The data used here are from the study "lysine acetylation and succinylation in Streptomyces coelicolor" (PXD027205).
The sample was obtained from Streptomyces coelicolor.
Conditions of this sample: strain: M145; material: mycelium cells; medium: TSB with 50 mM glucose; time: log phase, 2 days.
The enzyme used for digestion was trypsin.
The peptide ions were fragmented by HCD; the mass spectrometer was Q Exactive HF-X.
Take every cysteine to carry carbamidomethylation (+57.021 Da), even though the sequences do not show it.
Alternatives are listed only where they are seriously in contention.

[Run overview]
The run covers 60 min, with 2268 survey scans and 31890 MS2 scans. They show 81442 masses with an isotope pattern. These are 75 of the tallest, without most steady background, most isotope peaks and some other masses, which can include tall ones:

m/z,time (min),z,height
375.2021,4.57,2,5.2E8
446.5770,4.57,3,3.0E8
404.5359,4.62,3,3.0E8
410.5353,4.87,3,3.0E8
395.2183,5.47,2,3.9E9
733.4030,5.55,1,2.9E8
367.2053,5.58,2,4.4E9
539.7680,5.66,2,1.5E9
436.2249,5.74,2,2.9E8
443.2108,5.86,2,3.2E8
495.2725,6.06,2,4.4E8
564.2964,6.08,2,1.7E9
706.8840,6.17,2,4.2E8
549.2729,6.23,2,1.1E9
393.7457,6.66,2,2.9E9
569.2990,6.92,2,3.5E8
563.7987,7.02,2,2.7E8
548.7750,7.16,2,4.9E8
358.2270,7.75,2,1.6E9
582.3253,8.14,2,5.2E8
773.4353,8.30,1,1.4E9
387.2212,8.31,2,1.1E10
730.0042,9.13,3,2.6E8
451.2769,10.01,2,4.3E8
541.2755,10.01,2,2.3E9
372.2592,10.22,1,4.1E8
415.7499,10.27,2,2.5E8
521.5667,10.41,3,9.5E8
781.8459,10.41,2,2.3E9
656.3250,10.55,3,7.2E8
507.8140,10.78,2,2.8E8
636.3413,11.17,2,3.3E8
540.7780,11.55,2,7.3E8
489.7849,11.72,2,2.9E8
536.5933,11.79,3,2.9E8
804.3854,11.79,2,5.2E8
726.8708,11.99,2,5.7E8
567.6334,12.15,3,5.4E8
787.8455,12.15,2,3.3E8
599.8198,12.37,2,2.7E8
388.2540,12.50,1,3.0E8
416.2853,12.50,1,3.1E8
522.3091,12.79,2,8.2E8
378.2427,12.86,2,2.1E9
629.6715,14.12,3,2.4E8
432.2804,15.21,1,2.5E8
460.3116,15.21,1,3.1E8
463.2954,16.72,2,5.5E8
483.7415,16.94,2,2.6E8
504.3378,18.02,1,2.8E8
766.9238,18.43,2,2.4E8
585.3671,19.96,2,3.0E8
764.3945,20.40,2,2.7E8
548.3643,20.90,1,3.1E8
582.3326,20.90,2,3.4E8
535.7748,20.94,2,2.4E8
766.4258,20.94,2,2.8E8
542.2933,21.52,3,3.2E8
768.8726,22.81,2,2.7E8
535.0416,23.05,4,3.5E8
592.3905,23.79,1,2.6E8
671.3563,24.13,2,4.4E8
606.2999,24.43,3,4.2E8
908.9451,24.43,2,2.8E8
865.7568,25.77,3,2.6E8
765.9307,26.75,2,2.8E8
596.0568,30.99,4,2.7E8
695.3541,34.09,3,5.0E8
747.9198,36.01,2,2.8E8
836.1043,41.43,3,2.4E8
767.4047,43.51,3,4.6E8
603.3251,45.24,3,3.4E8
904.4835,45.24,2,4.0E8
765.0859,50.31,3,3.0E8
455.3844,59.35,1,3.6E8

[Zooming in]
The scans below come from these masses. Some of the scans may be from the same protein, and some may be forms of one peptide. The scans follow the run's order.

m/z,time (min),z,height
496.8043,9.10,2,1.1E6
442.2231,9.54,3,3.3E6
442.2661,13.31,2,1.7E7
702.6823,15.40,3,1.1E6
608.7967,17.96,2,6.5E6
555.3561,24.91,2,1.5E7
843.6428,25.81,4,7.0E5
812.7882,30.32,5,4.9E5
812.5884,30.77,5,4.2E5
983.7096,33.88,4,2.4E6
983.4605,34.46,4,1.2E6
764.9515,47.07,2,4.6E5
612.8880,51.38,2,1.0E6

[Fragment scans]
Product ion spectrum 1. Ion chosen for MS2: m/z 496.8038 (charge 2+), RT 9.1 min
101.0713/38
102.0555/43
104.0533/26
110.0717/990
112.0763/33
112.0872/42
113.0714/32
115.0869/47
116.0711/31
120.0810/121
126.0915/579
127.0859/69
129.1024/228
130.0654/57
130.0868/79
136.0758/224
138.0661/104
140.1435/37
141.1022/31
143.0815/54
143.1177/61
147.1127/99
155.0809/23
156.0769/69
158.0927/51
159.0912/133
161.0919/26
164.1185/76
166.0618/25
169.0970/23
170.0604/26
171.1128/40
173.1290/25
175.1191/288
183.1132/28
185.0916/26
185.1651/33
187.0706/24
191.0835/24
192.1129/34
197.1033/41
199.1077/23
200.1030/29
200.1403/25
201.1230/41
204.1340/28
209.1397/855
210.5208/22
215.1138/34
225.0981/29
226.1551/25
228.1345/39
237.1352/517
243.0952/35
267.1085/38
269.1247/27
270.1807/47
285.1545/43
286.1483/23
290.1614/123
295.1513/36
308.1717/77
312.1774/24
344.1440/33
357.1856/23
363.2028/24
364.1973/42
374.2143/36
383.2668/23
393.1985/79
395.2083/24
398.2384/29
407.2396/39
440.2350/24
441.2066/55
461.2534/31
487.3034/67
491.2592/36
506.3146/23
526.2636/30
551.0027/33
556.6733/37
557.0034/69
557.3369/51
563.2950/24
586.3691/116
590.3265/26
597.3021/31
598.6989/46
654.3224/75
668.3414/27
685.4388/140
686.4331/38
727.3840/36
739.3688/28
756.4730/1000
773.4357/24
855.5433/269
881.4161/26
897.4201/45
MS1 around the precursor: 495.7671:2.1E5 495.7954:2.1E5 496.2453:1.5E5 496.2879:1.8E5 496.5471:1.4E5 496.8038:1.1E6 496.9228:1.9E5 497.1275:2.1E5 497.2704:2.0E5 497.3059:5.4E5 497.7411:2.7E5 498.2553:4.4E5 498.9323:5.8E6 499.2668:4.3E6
Plausible peptides:
1. HVAVVLAGAR (0.99)
Ion assignments: imm. H at 110.0717 | imm. R-NH3 at 112.0872 | internal-VA-CO at 143.1177 | y1-NH3 at 158.0927 | internal-VA at 171.1128 | y1 at 175.1191 | internal-AGA at 200.1030 | a2 at 209.1397 | b2 at 237.1352 | internal-VAV at 270.1807 | y3-NH3 at 286.1483 | b3-H2O at 290.1614 | b3 at 308.1717 | y4-NH3 at 357.1856 | y4 at 374.2143 | internal-AVVL at 383.2668 | b4 at 407.2396 | y5 at 487.3034 | b5 at 506.3146 | y6 at 586.3691 | y7 at 685.4388 | y8 at 756.4730 | y9 at 855.5433

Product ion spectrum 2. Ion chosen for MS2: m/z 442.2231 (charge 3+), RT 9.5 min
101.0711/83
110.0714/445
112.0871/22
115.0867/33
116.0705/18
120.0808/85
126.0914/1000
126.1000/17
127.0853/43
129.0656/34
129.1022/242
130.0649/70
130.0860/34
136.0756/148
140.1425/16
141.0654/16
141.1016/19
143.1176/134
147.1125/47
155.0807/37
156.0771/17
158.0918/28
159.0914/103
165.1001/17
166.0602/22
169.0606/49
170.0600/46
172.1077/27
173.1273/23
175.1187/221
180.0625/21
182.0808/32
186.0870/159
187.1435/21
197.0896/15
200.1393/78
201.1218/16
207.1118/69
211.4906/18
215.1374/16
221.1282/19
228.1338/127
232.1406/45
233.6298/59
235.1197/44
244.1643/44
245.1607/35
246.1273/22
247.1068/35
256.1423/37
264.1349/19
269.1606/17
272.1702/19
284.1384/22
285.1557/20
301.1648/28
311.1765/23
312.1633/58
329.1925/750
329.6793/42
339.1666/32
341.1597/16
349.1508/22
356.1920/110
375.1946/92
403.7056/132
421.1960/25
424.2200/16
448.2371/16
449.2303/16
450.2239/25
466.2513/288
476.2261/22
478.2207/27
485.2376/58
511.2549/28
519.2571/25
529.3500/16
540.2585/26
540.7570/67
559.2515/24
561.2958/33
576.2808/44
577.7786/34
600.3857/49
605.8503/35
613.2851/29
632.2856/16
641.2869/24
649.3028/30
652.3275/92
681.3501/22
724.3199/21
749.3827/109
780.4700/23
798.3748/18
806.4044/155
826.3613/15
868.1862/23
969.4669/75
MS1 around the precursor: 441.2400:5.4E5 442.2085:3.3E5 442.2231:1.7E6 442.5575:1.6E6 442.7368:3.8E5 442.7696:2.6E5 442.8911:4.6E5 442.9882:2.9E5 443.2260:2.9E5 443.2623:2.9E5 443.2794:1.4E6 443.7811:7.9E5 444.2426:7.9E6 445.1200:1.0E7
Plausible peptides:
1. K[Acetyl]GQYGPWHPGR (0.99)
Ion assignments: imm. Q at 101.0711 | imm. H at 110.0714 | imm. R-NH3 at 112.0871 | imm. K(ac)-NH3 at 126.0914 | internal-GP-CO at 127.0853 | imm. Y at 136.0756 | a1 at 143.1176 | internal-GP at 155.0807 | y1-NH3 at 158.0918 | imm. W at 159.0914 | y3^2+ at 165.1001 | y1 at 175.1187 | internal-GQ at 186.0870 | a2 at 200.1393 | b2 at 228.1338 | y2 at 232.1406 | y4^2+ at 233.6298 | internal-HP at 235.1197 | internal-PW-CO at 256.1423 | internal-PW at 284.1384 | y3-NH3 at 312.1633 | y3 at 329.1925 | b3-NH3 at 339.1666 | internal-GPW at 341.1597 | internal-GQY at 349.1508 | b3 at 356.1920 | y6^2+ at 375.1946 | y7^2+ at 403.7056 | internal-PWH at 421.1960 | y4 at 466.2513 | internal-GPWH at 478.2207 | y8^2+ at 485.2376 | b4 at 519.2571 | y9-NH3^2+ at 540.7570 | b5-NH3 at 559.2515 | b5 at 576.2808 | y10^2+ at 577.7786 | y5 at 652.3275 | y6 at 749.3827 | y7 at 806.4044 | y8 at 969.4669

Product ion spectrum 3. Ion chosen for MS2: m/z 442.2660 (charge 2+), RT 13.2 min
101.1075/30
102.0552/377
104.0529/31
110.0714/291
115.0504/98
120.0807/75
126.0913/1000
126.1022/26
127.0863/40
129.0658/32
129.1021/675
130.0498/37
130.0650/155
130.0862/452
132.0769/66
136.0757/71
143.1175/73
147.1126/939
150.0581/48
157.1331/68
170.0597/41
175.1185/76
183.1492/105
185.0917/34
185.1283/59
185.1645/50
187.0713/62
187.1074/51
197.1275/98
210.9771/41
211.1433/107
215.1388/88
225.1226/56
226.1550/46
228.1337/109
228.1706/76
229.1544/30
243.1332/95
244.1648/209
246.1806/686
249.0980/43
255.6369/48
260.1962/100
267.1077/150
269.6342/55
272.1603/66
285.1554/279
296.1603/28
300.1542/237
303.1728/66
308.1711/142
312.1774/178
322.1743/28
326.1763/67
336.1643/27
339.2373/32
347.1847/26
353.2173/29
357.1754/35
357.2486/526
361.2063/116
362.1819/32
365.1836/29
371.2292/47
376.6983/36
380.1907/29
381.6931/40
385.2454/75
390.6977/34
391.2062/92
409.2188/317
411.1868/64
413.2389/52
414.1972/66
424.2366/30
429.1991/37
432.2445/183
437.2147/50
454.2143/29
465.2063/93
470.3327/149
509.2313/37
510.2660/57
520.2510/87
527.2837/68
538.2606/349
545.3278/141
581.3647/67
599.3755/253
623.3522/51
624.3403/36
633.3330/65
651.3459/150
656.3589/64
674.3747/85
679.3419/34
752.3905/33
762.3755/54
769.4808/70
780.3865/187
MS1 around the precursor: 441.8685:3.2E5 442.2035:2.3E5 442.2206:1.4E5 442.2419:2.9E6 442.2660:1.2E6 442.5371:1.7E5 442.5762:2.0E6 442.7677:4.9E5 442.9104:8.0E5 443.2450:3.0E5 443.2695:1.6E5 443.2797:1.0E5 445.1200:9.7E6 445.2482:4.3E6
Plausible peptides:
1. EGILPGGLK (0.30)
Ion assignments: imm. K at 101.1075 | a1 at 102.0552 | y1-H2O at 129.1021 | y1-NH3 at 130.0862 | y1 at 147.1126 | b2 at 187.0713 | y2 at 260.1962 | a3 at 272.1603 | b3 at 300.1542 | a4 at 385.2454 | b4 at 413.2389 | b7 at 624.3403

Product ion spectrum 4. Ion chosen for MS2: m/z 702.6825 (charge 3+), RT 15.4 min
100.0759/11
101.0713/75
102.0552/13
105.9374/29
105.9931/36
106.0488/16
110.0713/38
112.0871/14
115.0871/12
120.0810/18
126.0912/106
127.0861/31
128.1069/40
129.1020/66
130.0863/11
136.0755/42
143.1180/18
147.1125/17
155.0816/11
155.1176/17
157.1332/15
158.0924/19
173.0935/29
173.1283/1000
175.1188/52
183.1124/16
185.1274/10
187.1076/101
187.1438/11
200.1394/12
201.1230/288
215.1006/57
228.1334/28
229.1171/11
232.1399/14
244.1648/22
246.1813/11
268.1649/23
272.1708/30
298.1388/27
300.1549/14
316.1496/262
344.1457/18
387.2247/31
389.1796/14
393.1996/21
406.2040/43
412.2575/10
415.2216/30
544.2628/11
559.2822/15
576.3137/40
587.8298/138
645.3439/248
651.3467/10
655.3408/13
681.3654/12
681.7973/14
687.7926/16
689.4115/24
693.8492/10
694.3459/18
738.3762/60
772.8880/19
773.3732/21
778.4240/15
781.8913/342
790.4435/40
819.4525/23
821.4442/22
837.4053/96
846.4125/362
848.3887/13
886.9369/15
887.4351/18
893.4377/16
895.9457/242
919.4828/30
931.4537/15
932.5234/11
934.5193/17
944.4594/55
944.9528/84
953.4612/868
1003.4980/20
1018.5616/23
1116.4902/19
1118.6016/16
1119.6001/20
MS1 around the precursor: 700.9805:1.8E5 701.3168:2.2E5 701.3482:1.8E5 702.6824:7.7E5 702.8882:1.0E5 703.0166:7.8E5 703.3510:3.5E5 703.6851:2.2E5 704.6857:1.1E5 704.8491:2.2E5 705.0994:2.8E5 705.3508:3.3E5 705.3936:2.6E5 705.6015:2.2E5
Plausible peptides:
1. TVDVESADDRVETIK[Acetyl]SSGR (0.99)
Ion assignments: imm. E at 102.0552 | imm. R-NH3 at 112.0871 | imm. K(ac)-NH3 at 126.0912 | imm. K(ac) at 143.1180 | y1-NH3 at 158.0924 | a2 at 173.1283 | y1 at 175.1188 | b2-H2O at 183.1124 | internal-VD-CO at 187.1076 | b2 at 201.1230 | internal-VD at 215.1006 | internal-VE at 229.1171 | y2 at 232.1399 | b3-H2O at 298.1388 | b3 at 316.1496 | internal-DVE at 344.1457 | a4 at 387.2247 | y4-NH3 at 389.1796 | y4 at 406.2040 | b4 at 415.2216 | b5 at 544.2628 | y5-NH3 at 559.2822 | y5 at 576.3137 | y10^2+ at 587.8298 | y11^2+ at 645.3439 | y12-H2O^2+ at 693.8492 | y12-NH3^2+ at 694.3459 | y13^2+ at 738.3762 | y14-H2O^2+ at 772.8880 | y14-NH3^2+ at 773.3732 | y14^2+ at 781.8913 | y7 at 790.4435 | y15-H2O^2+ at 837.4053 | y15^2+ at 846.4125 | y16-H2O^2+ at 886.9369 | y16-NH3^2+ at 887.4351 | y16^2+ at 895.9457 | y8 at 919.4828 | y17-H2O^2+ at 944.4594 | y17-NH3^2+ at 944.9528 | y17^2+ at 953.4612

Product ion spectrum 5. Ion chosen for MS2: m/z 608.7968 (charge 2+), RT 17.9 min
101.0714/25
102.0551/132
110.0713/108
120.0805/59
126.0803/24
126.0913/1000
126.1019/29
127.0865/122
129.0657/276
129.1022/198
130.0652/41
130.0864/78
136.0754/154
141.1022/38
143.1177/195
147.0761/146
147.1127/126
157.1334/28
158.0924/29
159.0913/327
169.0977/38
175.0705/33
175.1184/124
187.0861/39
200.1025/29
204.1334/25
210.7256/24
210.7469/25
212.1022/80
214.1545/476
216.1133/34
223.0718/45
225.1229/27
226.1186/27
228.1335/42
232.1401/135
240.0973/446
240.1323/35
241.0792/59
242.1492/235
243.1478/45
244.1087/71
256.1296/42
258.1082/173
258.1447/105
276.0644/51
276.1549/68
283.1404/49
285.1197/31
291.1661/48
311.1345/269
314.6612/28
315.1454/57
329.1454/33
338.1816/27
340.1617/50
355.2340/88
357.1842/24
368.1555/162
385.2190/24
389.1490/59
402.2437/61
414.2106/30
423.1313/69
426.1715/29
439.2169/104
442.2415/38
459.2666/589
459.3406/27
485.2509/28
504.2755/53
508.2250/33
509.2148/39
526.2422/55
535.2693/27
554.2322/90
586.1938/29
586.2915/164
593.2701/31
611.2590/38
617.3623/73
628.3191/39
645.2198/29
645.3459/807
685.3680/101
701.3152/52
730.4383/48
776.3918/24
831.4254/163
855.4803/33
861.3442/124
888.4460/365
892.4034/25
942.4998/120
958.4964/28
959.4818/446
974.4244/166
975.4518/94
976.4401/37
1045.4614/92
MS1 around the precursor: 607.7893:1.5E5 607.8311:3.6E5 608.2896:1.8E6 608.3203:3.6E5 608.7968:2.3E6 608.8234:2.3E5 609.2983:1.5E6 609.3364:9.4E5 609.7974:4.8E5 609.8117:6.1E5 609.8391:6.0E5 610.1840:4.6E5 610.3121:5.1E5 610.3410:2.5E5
Plausible peptides:
1. EQAGWWGK[Acetyl]GR (0.99)
Ion assignments: imm. Q at 101.0714 | a1 at 102.0551 | imm. K(ac)-NH3 at 126.0913 | internal-AG at 129.0657 | imm. K(ac) at 143.1177 | y1-NH3 at 158.0924 | imm. W at 159.0913 | y1 at 175.1184 | internal-QA at 200.1025 | internal-GW-CO at 216.1133 | internal-GK[Acetyl] at 228.1335 | y2 at 232.1401 | b2-H2O at 240.0973 | b2-NH3 at 241.0792 | internal-GW at 244.1087 | b2 at 258.1082 | b3-H2O at 311.1345 | y5-NH3^2+ at 314.6612 | internal-AGW at 315.1454 | b3 at 329.1454 | b4-H2O at 368.1555 | y3-NH3 at 385.2190 | y3 at 402.2437 | internal-WGK[Acetyl] at 414.2106 | y4-NH3 at 442.2415 | y4 at 459.2666 | b5-H2O at 554.2322 | y5-NH3 at 628.3191 | y5 at 645.3459 | y6 at 831.4254 | y7 at 888.4460 | y8 at 959.4818

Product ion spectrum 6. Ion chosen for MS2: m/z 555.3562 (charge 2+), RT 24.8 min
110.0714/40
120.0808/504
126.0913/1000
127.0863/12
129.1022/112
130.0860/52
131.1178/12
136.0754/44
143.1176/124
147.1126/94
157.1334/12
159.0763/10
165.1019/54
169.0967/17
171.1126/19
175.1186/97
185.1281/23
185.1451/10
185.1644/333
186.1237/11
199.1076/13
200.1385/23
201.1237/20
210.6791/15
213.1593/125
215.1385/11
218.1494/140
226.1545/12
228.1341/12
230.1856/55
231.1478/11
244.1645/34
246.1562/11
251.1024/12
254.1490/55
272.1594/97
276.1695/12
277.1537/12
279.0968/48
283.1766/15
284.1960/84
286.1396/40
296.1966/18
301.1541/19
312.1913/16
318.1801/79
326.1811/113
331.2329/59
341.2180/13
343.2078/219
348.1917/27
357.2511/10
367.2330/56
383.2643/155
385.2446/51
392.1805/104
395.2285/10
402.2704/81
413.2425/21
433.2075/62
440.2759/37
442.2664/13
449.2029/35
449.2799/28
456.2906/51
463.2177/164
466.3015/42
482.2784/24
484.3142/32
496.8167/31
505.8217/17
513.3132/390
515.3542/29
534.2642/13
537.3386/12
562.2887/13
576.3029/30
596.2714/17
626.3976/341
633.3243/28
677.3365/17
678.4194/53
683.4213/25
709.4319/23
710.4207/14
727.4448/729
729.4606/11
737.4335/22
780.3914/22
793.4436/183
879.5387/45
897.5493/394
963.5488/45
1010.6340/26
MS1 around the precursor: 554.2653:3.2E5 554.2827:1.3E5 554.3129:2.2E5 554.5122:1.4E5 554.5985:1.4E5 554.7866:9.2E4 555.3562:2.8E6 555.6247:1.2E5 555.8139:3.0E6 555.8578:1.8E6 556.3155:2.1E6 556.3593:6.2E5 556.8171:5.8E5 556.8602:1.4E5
Plausible peptides:
1. VLK[Acetyl]TLGLPAR (0.99)
Ion assignments: imm. K(ac)-NH3 at 126.0913 | imm. K(ac) at 143.1176 | internal-PA at 169.0967 | internal-LG at 171.1126 | y1 at 175.1186 | a2 at 185.1644 | b2 at 213.1593 | internal-TL at 215.1385 | internal-K[Acetyl]T-CO at 244.1645 | y2 at 246.1562 | internal-K[Acetyl]T-H2O at 254.1490 | internal-K[Acetyl]T at 272.1594 | internal-LK[Acetyl] at 284.1960 | y3-NH3 at 326.1811 | y3 at 343.2078 | internal-LK[Acetyl]T-H2O at 367.2330 | b3 at 383.2643 | internal-LK[Acetyl]T at 385.2446 | y8-H2O^2+ at 440.2759 | internal-K[Acetyl]TLG at 442.2664 | y8^2+ at 449.2799 | y4 at 456.2906 | b4-H2O at 466.3015 | b4 at 484.3142 | y9-H2O^2+ at 496.8167 | y9^2+ at 505.8217 | y5 at 513.3132 | y6 at 626.3976 | y7-H2O at 709.4319 | y7-NH3 at 710.4207 | y7 at 727.4448 | y8-H2O at 879.5387 | y8 at 897.5493 | y9 at 1010.6340

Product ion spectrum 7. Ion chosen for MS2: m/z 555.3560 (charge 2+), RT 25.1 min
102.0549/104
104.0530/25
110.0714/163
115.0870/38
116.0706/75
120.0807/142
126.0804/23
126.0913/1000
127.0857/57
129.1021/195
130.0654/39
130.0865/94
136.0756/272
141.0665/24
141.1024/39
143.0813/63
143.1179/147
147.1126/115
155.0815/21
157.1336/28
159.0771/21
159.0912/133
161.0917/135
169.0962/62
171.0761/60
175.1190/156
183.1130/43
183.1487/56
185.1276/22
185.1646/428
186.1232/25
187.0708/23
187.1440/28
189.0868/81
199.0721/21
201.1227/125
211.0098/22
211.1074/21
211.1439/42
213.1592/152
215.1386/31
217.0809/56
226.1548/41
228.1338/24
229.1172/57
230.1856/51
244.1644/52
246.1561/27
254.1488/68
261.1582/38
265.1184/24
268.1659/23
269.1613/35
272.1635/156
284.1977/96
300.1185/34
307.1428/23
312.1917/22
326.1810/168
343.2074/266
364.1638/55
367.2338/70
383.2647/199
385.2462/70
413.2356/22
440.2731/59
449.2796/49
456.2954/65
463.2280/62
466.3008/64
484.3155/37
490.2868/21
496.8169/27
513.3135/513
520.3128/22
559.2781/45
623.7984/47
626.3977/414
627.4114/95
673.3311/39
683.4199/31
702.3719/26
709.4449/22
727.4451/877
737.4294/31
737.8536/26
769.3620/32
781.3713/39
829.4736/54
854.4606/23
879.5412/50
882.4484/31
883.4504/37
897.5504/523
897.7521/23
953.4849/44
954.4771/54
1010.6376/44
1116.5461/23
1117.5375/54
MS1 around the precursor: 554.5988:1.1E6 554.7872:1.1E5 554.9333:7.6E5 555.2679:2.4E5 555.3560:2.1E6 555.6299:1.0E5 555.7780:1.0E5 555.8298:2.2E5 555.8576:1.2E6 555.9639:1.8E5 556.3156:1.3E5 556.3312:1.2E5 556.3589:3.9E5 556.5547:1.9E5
Same precursor as scan 6 and at about the same time. Shared peaks include scan 6's y3, y4, y5, y6, y7, y8, y8^2+ and y9.
Plausible peptides:
1. VLK[Acetyl]TLGLPAR (0.99)
Ion assignments: imm. K(ac)-NH3 at 126.0913 | internal-PA-CO at 141.1024 | imm. K(ac) at 143.1179 | internal-PA at 169.0962 | y1 at 175.1190 | internal-LP-CO at 183.1487 | a2 at 185.1646 | internal-TL-CO at 187.1440 | internal-LP at 211.1439 | b2 at 213.1592 | internal-TL at 215.1386 | y2 at 246.1561 | internal-GLP at 268.1659 | internal-LK[Acetyl] at 284.1977 | y3-NH3 at 326.1810 | y3 at 343.2074 | internal-LK[Acetyl]T-H2O at 367.2338 | b3 at 383.2647 | internal-LK[Acetyl]T at 385.2462 | y8-H2O^2+ at 440.2731 | y8^2+ at 449.2796 | y4 at 456.2954 | b4-H2O at 466.3008 | b4 at 484.3155 | y9-H2O^2+ at 496.8169 | y5 at 513.3135 | y6 at 626.3977 | y7 at 727.4451 | y8-H2O at 879.5412 | y8 at 897.5504 | y9 at 1010.6376

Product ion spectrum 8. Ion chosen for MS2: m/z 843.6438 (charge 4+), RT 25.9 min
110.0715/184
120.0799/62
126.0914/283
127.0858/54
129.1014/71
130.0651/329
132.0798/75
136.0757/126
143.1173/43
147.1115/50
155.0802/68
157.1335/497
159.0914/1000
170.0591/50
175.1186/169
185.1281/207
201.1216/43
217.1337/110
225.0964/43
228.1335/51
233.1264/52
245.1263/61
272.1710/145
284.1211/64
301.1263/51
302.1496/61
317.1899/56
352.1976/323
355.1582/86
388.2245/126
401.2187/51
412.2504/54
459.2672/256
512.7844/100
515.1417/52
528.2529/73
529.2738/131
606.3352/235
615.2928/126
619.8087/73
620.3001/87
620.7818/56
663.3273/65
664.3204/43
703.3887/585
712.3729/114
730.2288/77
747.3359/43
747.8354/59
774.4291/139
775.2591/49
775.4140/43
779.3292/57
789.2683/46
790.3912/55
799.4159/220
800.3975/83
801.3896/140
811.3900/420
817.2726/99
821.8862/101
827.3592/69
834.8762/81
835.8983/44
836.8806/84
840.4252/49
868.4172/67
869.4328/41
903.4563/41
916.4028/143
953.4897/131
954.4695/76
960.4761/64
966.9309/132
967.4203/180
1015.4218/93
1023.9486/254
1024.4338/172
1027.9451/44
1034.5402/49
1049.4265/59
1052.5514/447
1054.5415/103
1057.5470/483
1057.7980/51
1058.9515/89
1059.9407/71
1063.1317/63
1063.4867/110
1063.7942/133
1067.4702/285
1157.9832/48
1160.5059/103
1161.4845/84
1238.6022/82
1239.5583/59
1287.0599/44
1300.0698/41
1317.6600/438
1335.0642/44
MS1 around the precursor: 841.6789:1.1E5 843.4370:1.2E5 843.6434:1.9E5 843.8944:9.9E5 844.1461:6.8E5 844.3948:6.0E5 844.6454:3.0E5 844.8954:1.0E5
Plausible peptides:
1. ALGK[Acetyl]YHSPGVWSNTCCGHPYPGEAPFAAAAR (0.99)
Ion assignments: imm. H at 110.0715 | imm. F at 120.0799 | imm. K(ac)-NH3 at 126.0914 | internal-PG-CO at 127.0858 | imm. Y at 136.0757 | imm. K(ac) at 143.1173 | internal-PG at 155.0802 | a2 at 157.1335 | imm. W at 159.0914 | y1 at 175.1186 | b2 at 185.1281 | internal-PF-CO at 217.1337 | internal-HS at 225.0964 | internal-GK[Acetyl] at 228.1335 | internal-PF at 245.1263 | internal-PGE at 284.1211 | y3 at 317.1899 | y7^2+ at 352.1976 | internal-PGEA at 355.1582 | y4 at 388.2245 | b4 at 412.2504 | y5 at 459.2672 | internal-GK[Acetyl]YH at 528.2529 | y11^2+ at 529.2738 | y6 at 606.3352 | b11^2+ at 619.8087 | b12^2+ at 663.3273 | y7 at 703.3887 | b6 at 712.3729 | y8 at 774.4291 | b7 at 799.4159 | y9 at 903.4563 | y17^2+ at 916.4028 | b9 at 953.4897 | y10 at 960.4761 | y18^2+ at 966.9309 | y19-NH3^2+ at 1015.4218 | y19^2+ at 1023.9486 | b18^2+ at 1027.9451 | b10-H2O at 1034.5402 | b10 at 1052.5514 | y11 at 1057.5470 | y20-NH3^2+ at 1058.9515 | y29^3+ at 1063.1317 | y20^2+ at 1067.4702 | y21^2+ at 1160.5059 | y24^2+ at 1287.0599 | y13 at 1317.6600 | b24^2+ at 1335.0642

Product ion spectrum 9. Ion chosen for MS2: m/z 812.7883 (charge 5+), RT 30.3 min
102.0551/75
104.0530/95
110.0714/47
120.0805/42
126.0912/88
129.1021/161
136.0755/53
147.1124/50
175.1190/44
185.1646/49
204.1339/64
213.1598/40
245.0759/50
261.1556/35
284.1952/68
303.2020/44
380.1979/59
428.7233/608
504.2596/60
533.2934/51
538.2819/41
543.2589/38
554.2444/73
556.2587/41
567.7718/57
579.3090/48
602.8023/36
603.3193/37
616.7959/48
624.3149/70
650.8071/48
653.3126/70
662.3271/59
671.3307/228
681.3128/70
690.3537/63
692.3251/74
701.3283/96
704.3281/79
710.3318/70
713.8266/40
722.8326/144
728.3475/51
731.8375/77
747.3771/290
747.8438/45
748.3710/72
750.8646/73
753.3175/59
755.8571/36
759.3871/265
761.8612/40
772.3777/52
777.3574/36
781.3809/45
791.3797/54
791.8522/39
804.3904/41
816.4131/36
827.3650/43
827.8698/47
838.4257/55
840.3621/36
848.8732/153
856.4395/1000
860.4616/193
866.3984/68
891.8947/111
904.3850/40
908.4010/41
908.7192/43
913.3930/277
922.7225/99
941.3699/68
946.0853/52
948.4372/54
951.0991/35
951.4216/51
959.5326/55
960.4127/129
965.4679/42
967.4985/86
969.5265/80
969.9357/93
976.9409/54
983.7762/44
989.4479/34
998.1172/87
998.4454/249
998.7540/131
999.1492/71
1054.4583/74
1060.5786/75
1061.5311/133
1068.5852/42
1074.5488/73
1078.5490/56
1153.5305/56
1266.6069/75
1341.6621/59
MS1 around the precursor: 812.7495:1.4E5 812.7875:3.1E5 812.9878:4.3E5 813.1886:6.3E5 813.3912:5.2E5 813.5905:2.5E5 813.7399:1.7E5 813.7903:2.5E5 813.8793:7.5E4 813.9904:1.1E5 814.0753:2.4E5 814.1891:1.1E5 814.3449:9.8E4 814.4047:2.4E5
Plausible peptides:
1. K[Carbamyl]TYGKTSHGMICSSDELGMGDDGTHGIIVLPPETEVGK (0.70)
2. KTYGK[Carbamyl]TSHGMICSSDELGMGDDGTHGIIVLPPETEVGK (0.15)
These differ only in where the modification sits.
Ion assignments for the first candidate: imm. E at 102.0551 | imm. M at 104.0530 | imm. H at 110.0714 | y1-H2O at 129.1021 | imm. Y at 136.0755 | y1 at 147.1124 | internal-IV-CO at 185.1646 | y2 at 204.1339 | internal-IV at 213.1598 | internal-DE at 245.0759 | internal-GII at 284.1952 | y3 at 303.2020 | y7^2+ at 380.1979 | y8^2+ at 428.7233 | y5 at 533.2934 | internal-PPETE at 554.2444 | internal-PETEV at 556.2587 | b10^2+ at 567.7718 | b5-H2O at 603.3193 | b11^2+ at 624.3149 | internal-PPETEV at 653.3126 | b12^2+ at 704.3281 | b13^2+ at 747.8438 | y7 at 759.3871 | y8-H2O at 838.4257 | b15-NH3^2+ at 840.3621 | b15^2+ at 848.8732 | y8 at 856.4395 | b16-H2O^2+ at 904.3850 | b16^2+ at 913.3930 | b26^3+ at 922.7225 | b27^3+ at 960.4127 | y19^2+ at 967.4985 | y9 at 969.5265 | b17^2+ at 969.9357 | b18-H2O^2+ at 989.4479 | b28^3+ at 998.1172 | b18^2+ at 998.4454 | y21^2+ at 1061.5311 | y10 at 1068.5852

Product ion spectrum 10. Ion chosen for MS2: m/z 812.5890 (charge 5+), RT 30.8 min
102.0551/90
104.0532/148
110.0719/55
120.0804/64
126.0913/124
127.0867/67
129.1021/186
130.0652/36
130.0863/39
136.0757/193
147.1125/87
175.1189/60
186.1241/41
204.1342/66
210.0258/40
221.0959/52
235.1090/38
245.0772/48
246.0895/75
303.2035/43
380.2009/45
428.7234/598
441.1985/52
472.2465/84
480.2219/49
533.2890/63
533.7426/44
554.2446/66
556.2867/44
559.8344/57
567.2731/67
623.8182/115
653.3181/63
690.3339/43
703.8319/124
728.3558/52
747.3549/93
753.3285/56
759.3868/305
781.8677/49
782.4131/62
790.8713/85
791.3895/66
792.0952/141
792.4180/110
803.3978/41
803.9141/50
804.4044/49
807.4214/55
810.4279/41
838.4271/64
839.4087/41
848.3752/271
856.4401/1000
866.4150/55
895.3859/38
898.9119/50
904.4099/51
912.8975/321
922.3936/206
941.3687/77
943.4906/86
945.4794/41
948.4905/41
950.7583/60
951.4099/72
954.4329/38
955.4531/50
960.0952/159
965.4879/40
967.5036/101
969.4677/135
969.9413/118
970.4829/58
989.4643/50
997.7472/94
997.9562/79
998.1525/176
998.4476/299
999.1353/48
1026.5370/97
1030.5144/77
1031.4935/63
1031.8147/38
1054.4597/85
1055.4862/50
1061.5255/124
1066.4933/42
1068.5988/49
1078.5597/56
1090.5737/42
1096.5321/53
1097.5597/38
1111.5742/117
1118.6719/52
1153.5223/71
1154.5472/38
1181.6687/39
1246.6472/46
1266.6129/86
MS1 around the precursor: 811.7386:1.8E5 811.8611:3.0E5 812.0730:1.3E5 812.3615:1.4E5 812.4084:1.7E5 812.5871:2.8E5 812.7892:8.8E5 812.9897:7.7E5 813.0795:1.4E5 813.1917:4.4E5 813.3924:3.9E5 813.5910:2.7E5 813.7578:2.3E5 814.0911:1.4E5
Plausible peptides:
1. K[Acetyl]TYGKTSHGMICSSDELGMGDDGTHGIIVLPPETEVGK (0.80)
2. KTYGK[Acetyl]TSHGMICSSDELGMGDDGTHGIIVLPPETEVGK (0.20)
These differ only in where the modification sits.
Ion assignments for the first candidate: imm. E at 102.0551 | imm. M at 104.0532 | imm. H at 110.0719 | imm. K(ac)-NH3 at 126.0913 | y1-H2O at 129.1021 | y1-NH3 at 130.0863 | imm. Y at 136.0757 | y1 at 147.1125 | y2-H2O at 186.1241 | y2 at 204.1342 | internal-DE at 245.0772 | internal-GMG at 246.0895 | y3 at 303.2035 | y7^2+ at 380.2009 | y8^2+ at 428.7234 | y5 at 533.2890 | internal-PPETE at 554.2446 | b10^2+ at 567.2731 | b11^2+ at 623.8182 | internal-PPETEV at 653.3181 | b12^2+ at 703.8319 | b13^2+ at 747.3549 | y7 at 759.3868 | b14-H2O^2+ at 781.8677 | b14^2+ at 790.8713 | b7-NH3 at 791.3895 | y8-H2O at 838.4271 | y8-NH3 at 839.4087 | b15^2+ at 848.3752 | y8 at 856.4401 | b16^2+ at 912.8975 | b26^3+ at 922.3936 | b8 at 945.4794 | b27^3+ at 960.0952 | y19^2+ at 967.5036 | b18^2+ at 997.9562 | b19-H2O^2+ at 1054.4597 | y21^2+ at 1061.5255 | y10 at 1068.5988 | y11 at 1181.6687 | b11 at 1246.6472

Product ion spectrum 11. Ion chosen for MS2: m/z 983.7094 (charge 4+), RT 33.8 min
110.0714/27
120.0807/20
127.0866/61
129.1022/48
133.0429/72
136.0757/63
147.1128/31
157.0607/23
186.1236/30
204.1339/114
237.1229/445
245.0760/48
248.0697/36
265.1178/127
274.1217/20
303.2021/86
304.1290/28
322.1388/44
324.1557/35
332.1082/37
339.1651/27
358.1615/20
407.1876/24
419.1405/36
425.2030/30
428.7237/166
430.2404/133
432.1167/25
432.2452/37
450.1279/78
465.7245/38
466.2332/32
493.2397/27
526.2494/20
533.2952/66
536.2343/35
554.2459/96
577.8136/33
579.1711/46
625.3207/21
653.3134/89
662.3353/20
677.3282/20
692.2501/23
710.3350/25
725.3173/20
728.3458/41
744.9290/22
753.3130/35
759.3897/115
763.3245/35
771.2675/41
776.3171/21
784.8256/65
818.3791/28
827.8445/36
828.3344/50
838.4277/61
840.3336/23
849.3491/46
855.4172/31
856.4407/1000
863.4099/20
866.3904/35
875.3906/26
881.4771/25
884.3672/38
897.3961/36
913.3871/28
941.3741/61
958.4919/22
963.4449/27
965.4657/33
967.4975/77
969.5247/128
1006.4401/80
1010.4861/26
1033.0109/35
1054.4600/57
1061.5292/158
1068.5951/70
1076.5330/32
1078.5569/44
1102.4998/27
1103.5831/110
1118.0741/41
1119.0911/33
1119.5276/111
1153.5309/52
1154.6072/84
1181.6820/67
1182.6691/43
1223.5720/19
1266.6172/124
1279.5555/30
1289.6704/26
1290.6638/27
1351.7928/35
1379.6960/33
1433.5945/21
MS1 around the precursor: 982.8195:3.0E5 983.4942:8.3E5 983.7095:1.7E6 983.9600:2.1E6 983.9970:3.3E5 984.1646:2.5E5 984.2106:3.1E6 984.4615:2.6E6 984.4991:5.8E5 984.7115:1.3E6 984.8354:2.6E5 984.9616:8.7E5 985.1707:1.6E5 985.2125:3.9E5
Plausible peptides:
1. TYGK[Carbamyl]TSHGMICSSDELGMGDDGTHGIIVLPPETEVGK (0.90)
Ion assignments: imm. H at 110.0714 | y1-H2O at 129.1022 | imm. C(cam) at 133.0429 | imm. Y at 136.0757 | y1 at 147.1128 | y2-H2O at 186.1236 | y2 at 204.1339 | a2 at 237.1229 | internal-DE at 245.0760 | internal-CS at 248.0697 | b2 at 265.1178 | internal-IC at 274.1217 | y3 at 303.2021 | b3-H2O at 304.1290 | b3 at 322.1388 | internal-PPE at 324.1557 | internal-SDE at 332.1082 | internal-DEL at 358.1615 | internal-SSDE at 419.1405 | internal-PPET at 425.2030 | y8^2+ at 428.7237 | y4 at 432.2452 | internal-CSSD at 450.1279 | b4 at 493.2397 | y5 at 533.2952 | internal-PPETE at 554.2459 | internal-PPETEV at 653.3134 | y6 at 662.3353 | y14^2+ at 744.9290 | y7 at 759.3897 | b14-NH3^2+ at 776.3171 | b14^2+ at 784.8256 | b7 at 818.3791 | y8-H2O at 838.4277 | b15-H2O^2+ at 840.3336 | b15^2+ at 849.3491 | y8 at 856.4407 | b8 at 875.3906 | y17^2+ at 881.4771 | y19-H2O^2+ at 958.4919 | y19^2+ at 967.4975 | y9 at 969.5247 | b9 at 1006.4401 | y20^2+ at 1033.0109 | y21^2+ at 1061.5292 | y10 at 1068.5951 | b10-NH3 at 1102.4998 | y22^2+ at 1118.0741 | b10 at 1119.5276 | y11 at 1181.6820 | b11 at 1279.5555 | y13 at 1351.7928

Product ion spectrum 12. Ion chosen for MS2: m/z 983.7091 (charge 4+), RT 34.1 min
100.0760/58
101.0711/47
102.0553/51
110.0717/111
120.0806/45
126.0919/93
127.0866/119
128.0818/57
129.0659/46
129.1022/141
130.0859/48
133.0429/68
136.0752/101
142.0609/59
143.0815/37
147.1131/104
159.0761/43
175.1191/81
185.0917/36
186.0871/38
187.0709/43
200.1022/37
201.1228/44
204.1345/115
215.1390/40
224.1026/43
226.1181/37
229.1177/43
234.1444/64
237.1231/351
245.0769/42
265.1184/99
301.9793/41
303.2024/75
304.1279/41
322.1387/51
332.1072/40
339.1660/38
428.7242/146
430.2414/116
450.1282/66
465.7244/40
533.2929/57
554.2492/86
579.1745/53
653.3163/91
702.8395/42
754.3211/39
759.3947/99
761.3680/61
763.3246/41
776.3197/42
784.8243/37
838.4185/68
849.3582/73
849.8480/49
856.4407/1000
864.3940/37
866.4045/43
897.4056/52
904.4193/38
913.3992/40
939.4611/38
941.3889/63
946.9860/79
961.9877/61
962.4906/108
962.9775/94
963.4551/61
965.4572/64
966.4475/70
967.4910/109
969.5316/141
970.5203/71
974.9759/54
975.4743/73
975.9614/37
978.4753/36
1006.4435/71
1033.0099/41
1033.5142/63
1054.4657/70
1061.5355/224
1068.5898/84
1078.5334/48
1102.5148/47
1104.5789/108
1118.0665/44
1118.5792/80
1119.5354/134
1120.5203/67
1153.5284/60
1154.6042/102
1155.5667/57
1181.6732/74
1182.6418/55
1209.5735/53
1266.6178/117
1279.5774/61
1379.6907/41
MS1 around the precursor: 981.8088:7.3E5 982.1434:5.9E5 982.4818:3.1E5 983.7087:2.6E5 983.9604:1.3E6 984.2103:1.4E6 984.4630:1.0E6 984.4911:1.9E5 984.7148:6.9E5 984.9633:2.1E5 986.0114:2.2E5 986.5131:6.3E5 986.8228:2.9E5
The same precursor as scan 11 and at about the same time. Shared peaks include scan 11's y8^2+, y9, y10, y11, y19^2+, y20^2+, y21^2+ and y22^2+.
Plausible peptides:
1. TYGK[Carbamyl]TSHGMICSSDELGMGDDGTHGIIVLPPETEVGK (0.85)
Ion assignments: imm. E at 102.0553 | imm. H at 110.0717 | y1-H2O at 129.1022 | y1-NH3 at 130.0859 | imm. C(cam) at 133.0429 | imm. Y at 136.0752 | y1 at 147.1131 | internal-GT at 159.0761 | internal-EV-CO at 201.1228 | y2 at 204.1345 | internal-EV at 229.1177 | a2 at 237.1231 | internal-DE at 245.0769 | b2 at 265.1184 | y3 at 303.2024 | b3-H2O at 304.1279 | b3 at 322.1387 | internal-SDE at 332.1072 | y8^2+ at 428.7242 | internal-CSSD at 450.1282 | y5 at 533.2929 | internal-PPETE at 554.2492 | internal-PPETEV at 653.3163 | y7 at 759.3947 | b14-NH3^2+ at 776.3197 | b14^2+ at 784.8243 | y8-H2O at 838.4185 | b15^2+ at 849.3582 | y8 at 856.4407 | y19^2+ at 967.4910 | y9 at 969.5316 | b9 at 1006.4435 | y20^2+ at 1033.0099 | y20^2+ isotope at 1033.5142 | y21^2+ at 1061.5355 | y10 at 1068.5898 | b10-NH3 at 1102.5148 | y22^2+ at 1118.0665 | b10 at 1119.5354 | y11 at 1181.6732 | b11 at 1279.5774

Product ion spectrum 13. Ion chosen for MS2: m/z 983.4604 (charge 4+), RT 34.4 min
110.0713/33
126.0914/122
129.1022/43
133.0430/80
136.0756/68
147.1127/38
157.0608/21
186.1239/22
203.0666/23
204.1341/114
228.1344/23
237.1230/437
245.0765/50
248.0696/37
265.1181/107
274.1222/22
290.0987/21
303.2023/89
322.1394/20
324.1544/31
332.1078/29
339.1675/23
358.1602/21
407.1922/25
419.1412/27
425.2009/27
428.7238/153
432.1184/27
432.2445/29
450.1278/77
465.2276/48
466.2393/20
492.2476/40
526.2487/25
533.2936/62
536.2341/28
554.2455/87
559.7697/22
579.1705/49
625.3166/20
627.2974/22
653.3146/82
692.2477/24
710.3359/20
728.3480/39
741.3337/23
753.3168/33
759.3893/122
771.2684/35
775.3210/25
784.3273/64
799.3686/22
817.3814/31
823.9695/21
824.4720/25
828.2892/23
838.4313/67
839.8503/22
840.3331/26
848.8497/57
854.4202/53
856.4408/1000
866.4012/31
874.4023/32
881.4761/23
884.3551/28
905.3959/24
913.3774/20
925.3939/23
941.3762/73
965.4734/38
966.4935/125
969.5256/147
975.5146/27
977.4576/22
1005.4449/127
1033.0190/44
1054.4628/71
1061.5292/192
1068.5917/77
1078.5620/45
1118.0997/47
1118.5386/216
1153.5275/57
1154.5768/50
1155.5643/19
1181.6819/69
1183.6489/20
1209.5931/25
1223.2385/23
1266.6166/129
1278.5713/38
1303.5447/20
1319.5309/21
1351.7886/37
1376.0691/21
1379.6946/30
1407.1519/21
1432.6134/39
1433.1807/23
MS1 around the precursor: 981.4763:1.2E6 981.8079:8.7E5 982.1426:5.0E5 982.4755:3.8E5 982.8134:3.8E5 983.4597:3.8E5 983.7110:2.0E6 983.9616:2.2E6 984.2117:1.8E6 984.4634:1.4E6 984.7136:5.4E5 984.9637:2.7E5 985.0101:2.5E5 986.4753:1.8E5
Relative to scan 12, the neutral mass is about 0.99 Da lighter. Shared peaks include that scan's y7, y8, y8^2+, y9, y10, y11, y20^2+ and y21^2+. Moved by the same mass, divided by the ion's charge: that scan's b9 to 1005.4449, b10 to 1118.5386, b11 to 1278.5713, b14^2+ to 784.3273, b15^2+ to 848.8497.
Plausible peptides:
1. TYGK[Acetyl]TSHGMICSSDELGMGDDGTHGIIVLPPETEVGK (0.99)
Ion assignments: imm. H at 110.0713 | imm. K(ac)-NH3 at 126.0914 | y1-H2O at 129.1022 | imm. C(cam) at 133.0430 | imm. Y at 136.0756 | y1 at 147.1127 | y2-H2O at 186.1239 | internal-SD at 203.0666 | y2 at 204.1341 | internal-GK[Acetyl] at 228.1344 | a2 at 237.1230 | internal-DE at 245.0765 | internal-CS at 248.0696 | b2 at 265.1181 | internal-IC at 274.1222 | internal-SSD at 290.0987 | y3 at 303.2023 | b3 at 322.1394 | internal-PPE at 324.1544 | internal-SDE at 332.1078 | internal-DEL at 358.1602 | internal-SSDE at 419.1412 | internal-PPET at 425.2009 | y8^2+ at 428.7238 | y4 at 432.2445 | internal-CSSD at 450.1278 | b4 at 492.2476 | y5 at 533.2936 | internal-PPETE at 554.2455 | b10^2+ at 559.7697 | internal-PPETEV at 653.3146 | y7 at 759.3893 | b14-H2O^2+ at 775.3210 | b14^2+ at 784.3273 | b7-H2O at 799.3686 | b7 at 817.3814 | y8-H2O at 838.4313 | b15-H2O^2+ at 839.8503 | b15-NH3^2+ at 840.3331 | b15^2+ at 848.8497 | y8 at 856.4408 | b8 at 874.4023 | y17^2+ at 881.4761 | b16^2+ at 905.3959 | b17-NH3^2+ at 925.3939 | y9 at 969.5256 | a9 at 977.4576 | b9 at 1005.4449 | y20^2+ at 1033.0190 | y21^2+ at 1061.5292 | y10 at 1068.5917 | b10 at 1118.5386 | y11 at 1181.6819 | b11 at 1278.5713 | y13 at 1351.7886 | y27^2+ at 1407.1519

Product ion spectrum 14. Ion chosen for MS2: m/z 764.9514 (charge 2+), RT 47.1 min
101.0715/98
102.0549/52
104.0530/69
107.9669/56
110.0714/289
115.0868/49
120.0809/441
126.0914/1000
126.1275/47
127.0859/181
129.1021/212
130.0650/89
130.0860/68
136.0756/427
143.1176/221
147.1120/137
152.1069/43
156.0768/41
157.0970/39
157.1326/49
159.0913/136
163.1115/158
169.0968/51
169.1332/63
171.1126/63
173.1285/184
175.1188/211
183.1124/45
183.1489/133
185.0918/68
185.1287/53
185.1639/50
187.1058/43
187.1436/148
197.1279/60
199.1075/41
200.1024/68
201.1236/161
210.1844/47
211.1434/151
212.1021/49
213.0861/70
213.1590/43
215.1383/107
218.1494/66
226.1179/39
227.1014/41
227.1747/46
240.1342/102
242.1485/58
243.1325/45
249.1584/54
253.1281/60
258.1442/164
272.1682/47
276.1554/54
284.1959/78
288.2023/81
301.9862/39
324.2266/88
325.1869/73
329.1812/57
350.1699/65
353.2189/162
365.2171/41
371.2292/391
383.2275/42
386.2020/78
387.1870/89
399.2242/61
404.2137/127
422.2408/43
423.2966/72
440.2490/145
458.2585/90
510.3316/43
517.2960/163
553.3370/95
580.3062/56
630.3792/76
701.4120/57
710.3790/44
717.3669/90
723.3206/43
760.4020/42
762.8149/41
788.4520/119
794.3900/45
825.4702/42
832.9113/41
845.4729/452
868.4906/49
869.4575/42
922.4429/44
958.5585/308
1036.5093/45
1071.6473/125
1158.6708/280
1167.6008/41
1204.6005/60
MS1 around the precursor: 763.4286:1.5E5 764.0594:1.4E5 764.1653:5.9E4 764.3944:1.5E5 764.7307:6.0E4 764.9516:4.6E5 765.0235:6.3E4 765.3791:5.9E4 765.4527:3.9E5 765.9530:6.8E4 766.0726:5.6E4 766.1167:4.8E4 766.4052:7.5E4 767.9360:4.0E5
Plausible peptides: unassigned

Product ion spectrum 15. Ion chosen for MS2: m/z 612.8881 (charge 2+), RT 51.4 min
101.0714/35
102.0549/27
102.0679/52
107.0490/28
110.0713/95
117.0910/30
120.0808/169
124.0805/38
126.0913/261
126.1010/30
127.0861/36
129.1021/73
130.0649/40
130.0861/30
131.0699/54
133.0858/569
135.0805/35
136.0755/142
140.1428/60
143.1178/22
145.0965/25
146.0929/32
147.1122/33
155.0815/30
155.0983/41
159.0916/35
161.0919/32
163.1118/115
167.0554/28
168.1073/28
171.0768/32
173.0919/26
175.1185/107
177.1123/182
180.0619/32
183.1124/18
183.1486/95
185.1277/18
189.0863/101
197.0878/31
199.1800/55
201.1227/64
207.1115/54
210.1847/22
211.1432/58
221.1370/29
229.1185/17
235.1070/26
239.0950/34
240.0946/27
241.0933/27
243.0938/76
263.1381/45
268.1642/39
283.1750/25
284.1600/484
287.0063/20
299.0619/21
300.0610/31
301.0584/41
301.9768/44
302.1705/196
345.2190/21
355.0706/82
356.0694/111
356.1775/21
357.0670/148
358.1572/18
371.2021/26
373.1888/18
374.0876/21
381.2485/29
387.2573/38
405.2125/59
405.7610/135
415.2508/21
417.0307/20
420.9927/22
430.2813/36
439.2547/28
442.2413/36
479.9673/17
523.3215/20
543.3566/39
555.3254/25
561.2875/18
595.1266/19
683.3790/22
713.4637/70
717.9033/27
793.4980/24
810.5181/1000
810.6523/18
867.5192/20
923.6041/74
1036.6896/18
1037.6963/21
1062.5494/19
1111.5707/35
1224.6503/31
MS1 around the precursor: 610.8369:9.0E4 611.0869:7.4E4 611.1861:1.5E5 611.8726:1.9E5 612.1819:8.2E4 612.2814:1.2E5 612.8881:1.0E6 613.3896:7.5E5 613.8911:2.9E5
Plausible peptides:
1. TSLLPGLLAALR (0.95)
Ion assignments: a2 at 161.0919 | b2-H2O at 171.0768 | y1 at 175.1185 | b2 at 189.0863 | internal-LPG at 268.1642 | b3-H2O at 284.1600 | b3 at 302.1705 | internal-LLPG at 381.2485 | a4 at 387.2573 | y8^2+ at 405.7610 | b4 at 415.2508 | y4 at 430.2813 | internal-PGLLAA at 523.3215 | y5 at 543.3566 | y7 at 713.4637 | y8-NH3 at 793.4980 | y8 at 810.5181 | y9 at 923.6041 | y10 at 1036.6896 | y10 isotope at 1037.6963

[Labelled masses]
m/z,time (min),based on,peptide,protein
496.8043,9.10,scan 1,HVAVVLAGAR,pheT
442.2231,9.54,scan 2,K[Acetyl]GQYGPWHPGR,pheT
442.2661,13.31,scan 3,EGILPGGLK (only a guess),"sdaA, if the peptide is right"
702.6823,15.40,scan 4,TVDVESADDRVETIK[Acetyl]SSGR,sdaA
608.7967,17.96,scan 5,EQAGWWGK[Acetyl]GR,pheT
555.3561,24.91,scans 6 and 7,VLK[Acetyl]TLGLPAR,pheT
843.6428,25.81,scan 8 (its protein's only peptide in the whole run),ALGK[Acetyl]YHSPGVWSNTCCGHPYPGEAPFAAAAR,idi (rests on one peptide)
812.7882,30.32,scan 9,K[Carbamyl]TYGKTSHGMICSSDELGMGDDGTHGIIVLPPETEVGK (site uncertain),pheT
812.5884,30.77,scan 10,K[Acetyl]TYGKTSHGMICSSDELGMGDDGTHGIIVLPPETEVGK (site uncertain),pheT
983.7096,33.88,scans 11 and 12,TYGK[Carbamyl]TSHGMICSSDELGMGDDGTHGIIVLPPETEVGK,pheT
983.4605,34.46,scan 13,TYGK[Acetyl]TSHGMICSSDELGMGDDGTHGIIVLPPETEVGK,pheT
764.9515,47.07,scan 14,unassigned,-
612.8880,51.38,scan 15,TSLLPGLLAALR,pheT

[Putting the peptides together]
- Scans 1, 2, 5, 6, 7, 9, 10, 11, 12, 13 and 15: 7 peptides of Phenylalanine--tRNA ligase beta subunit (pheT, O88054). These scans cover residues 117-154, 565-576, 631-650, 676-686 and 711-720 of its 840 residues.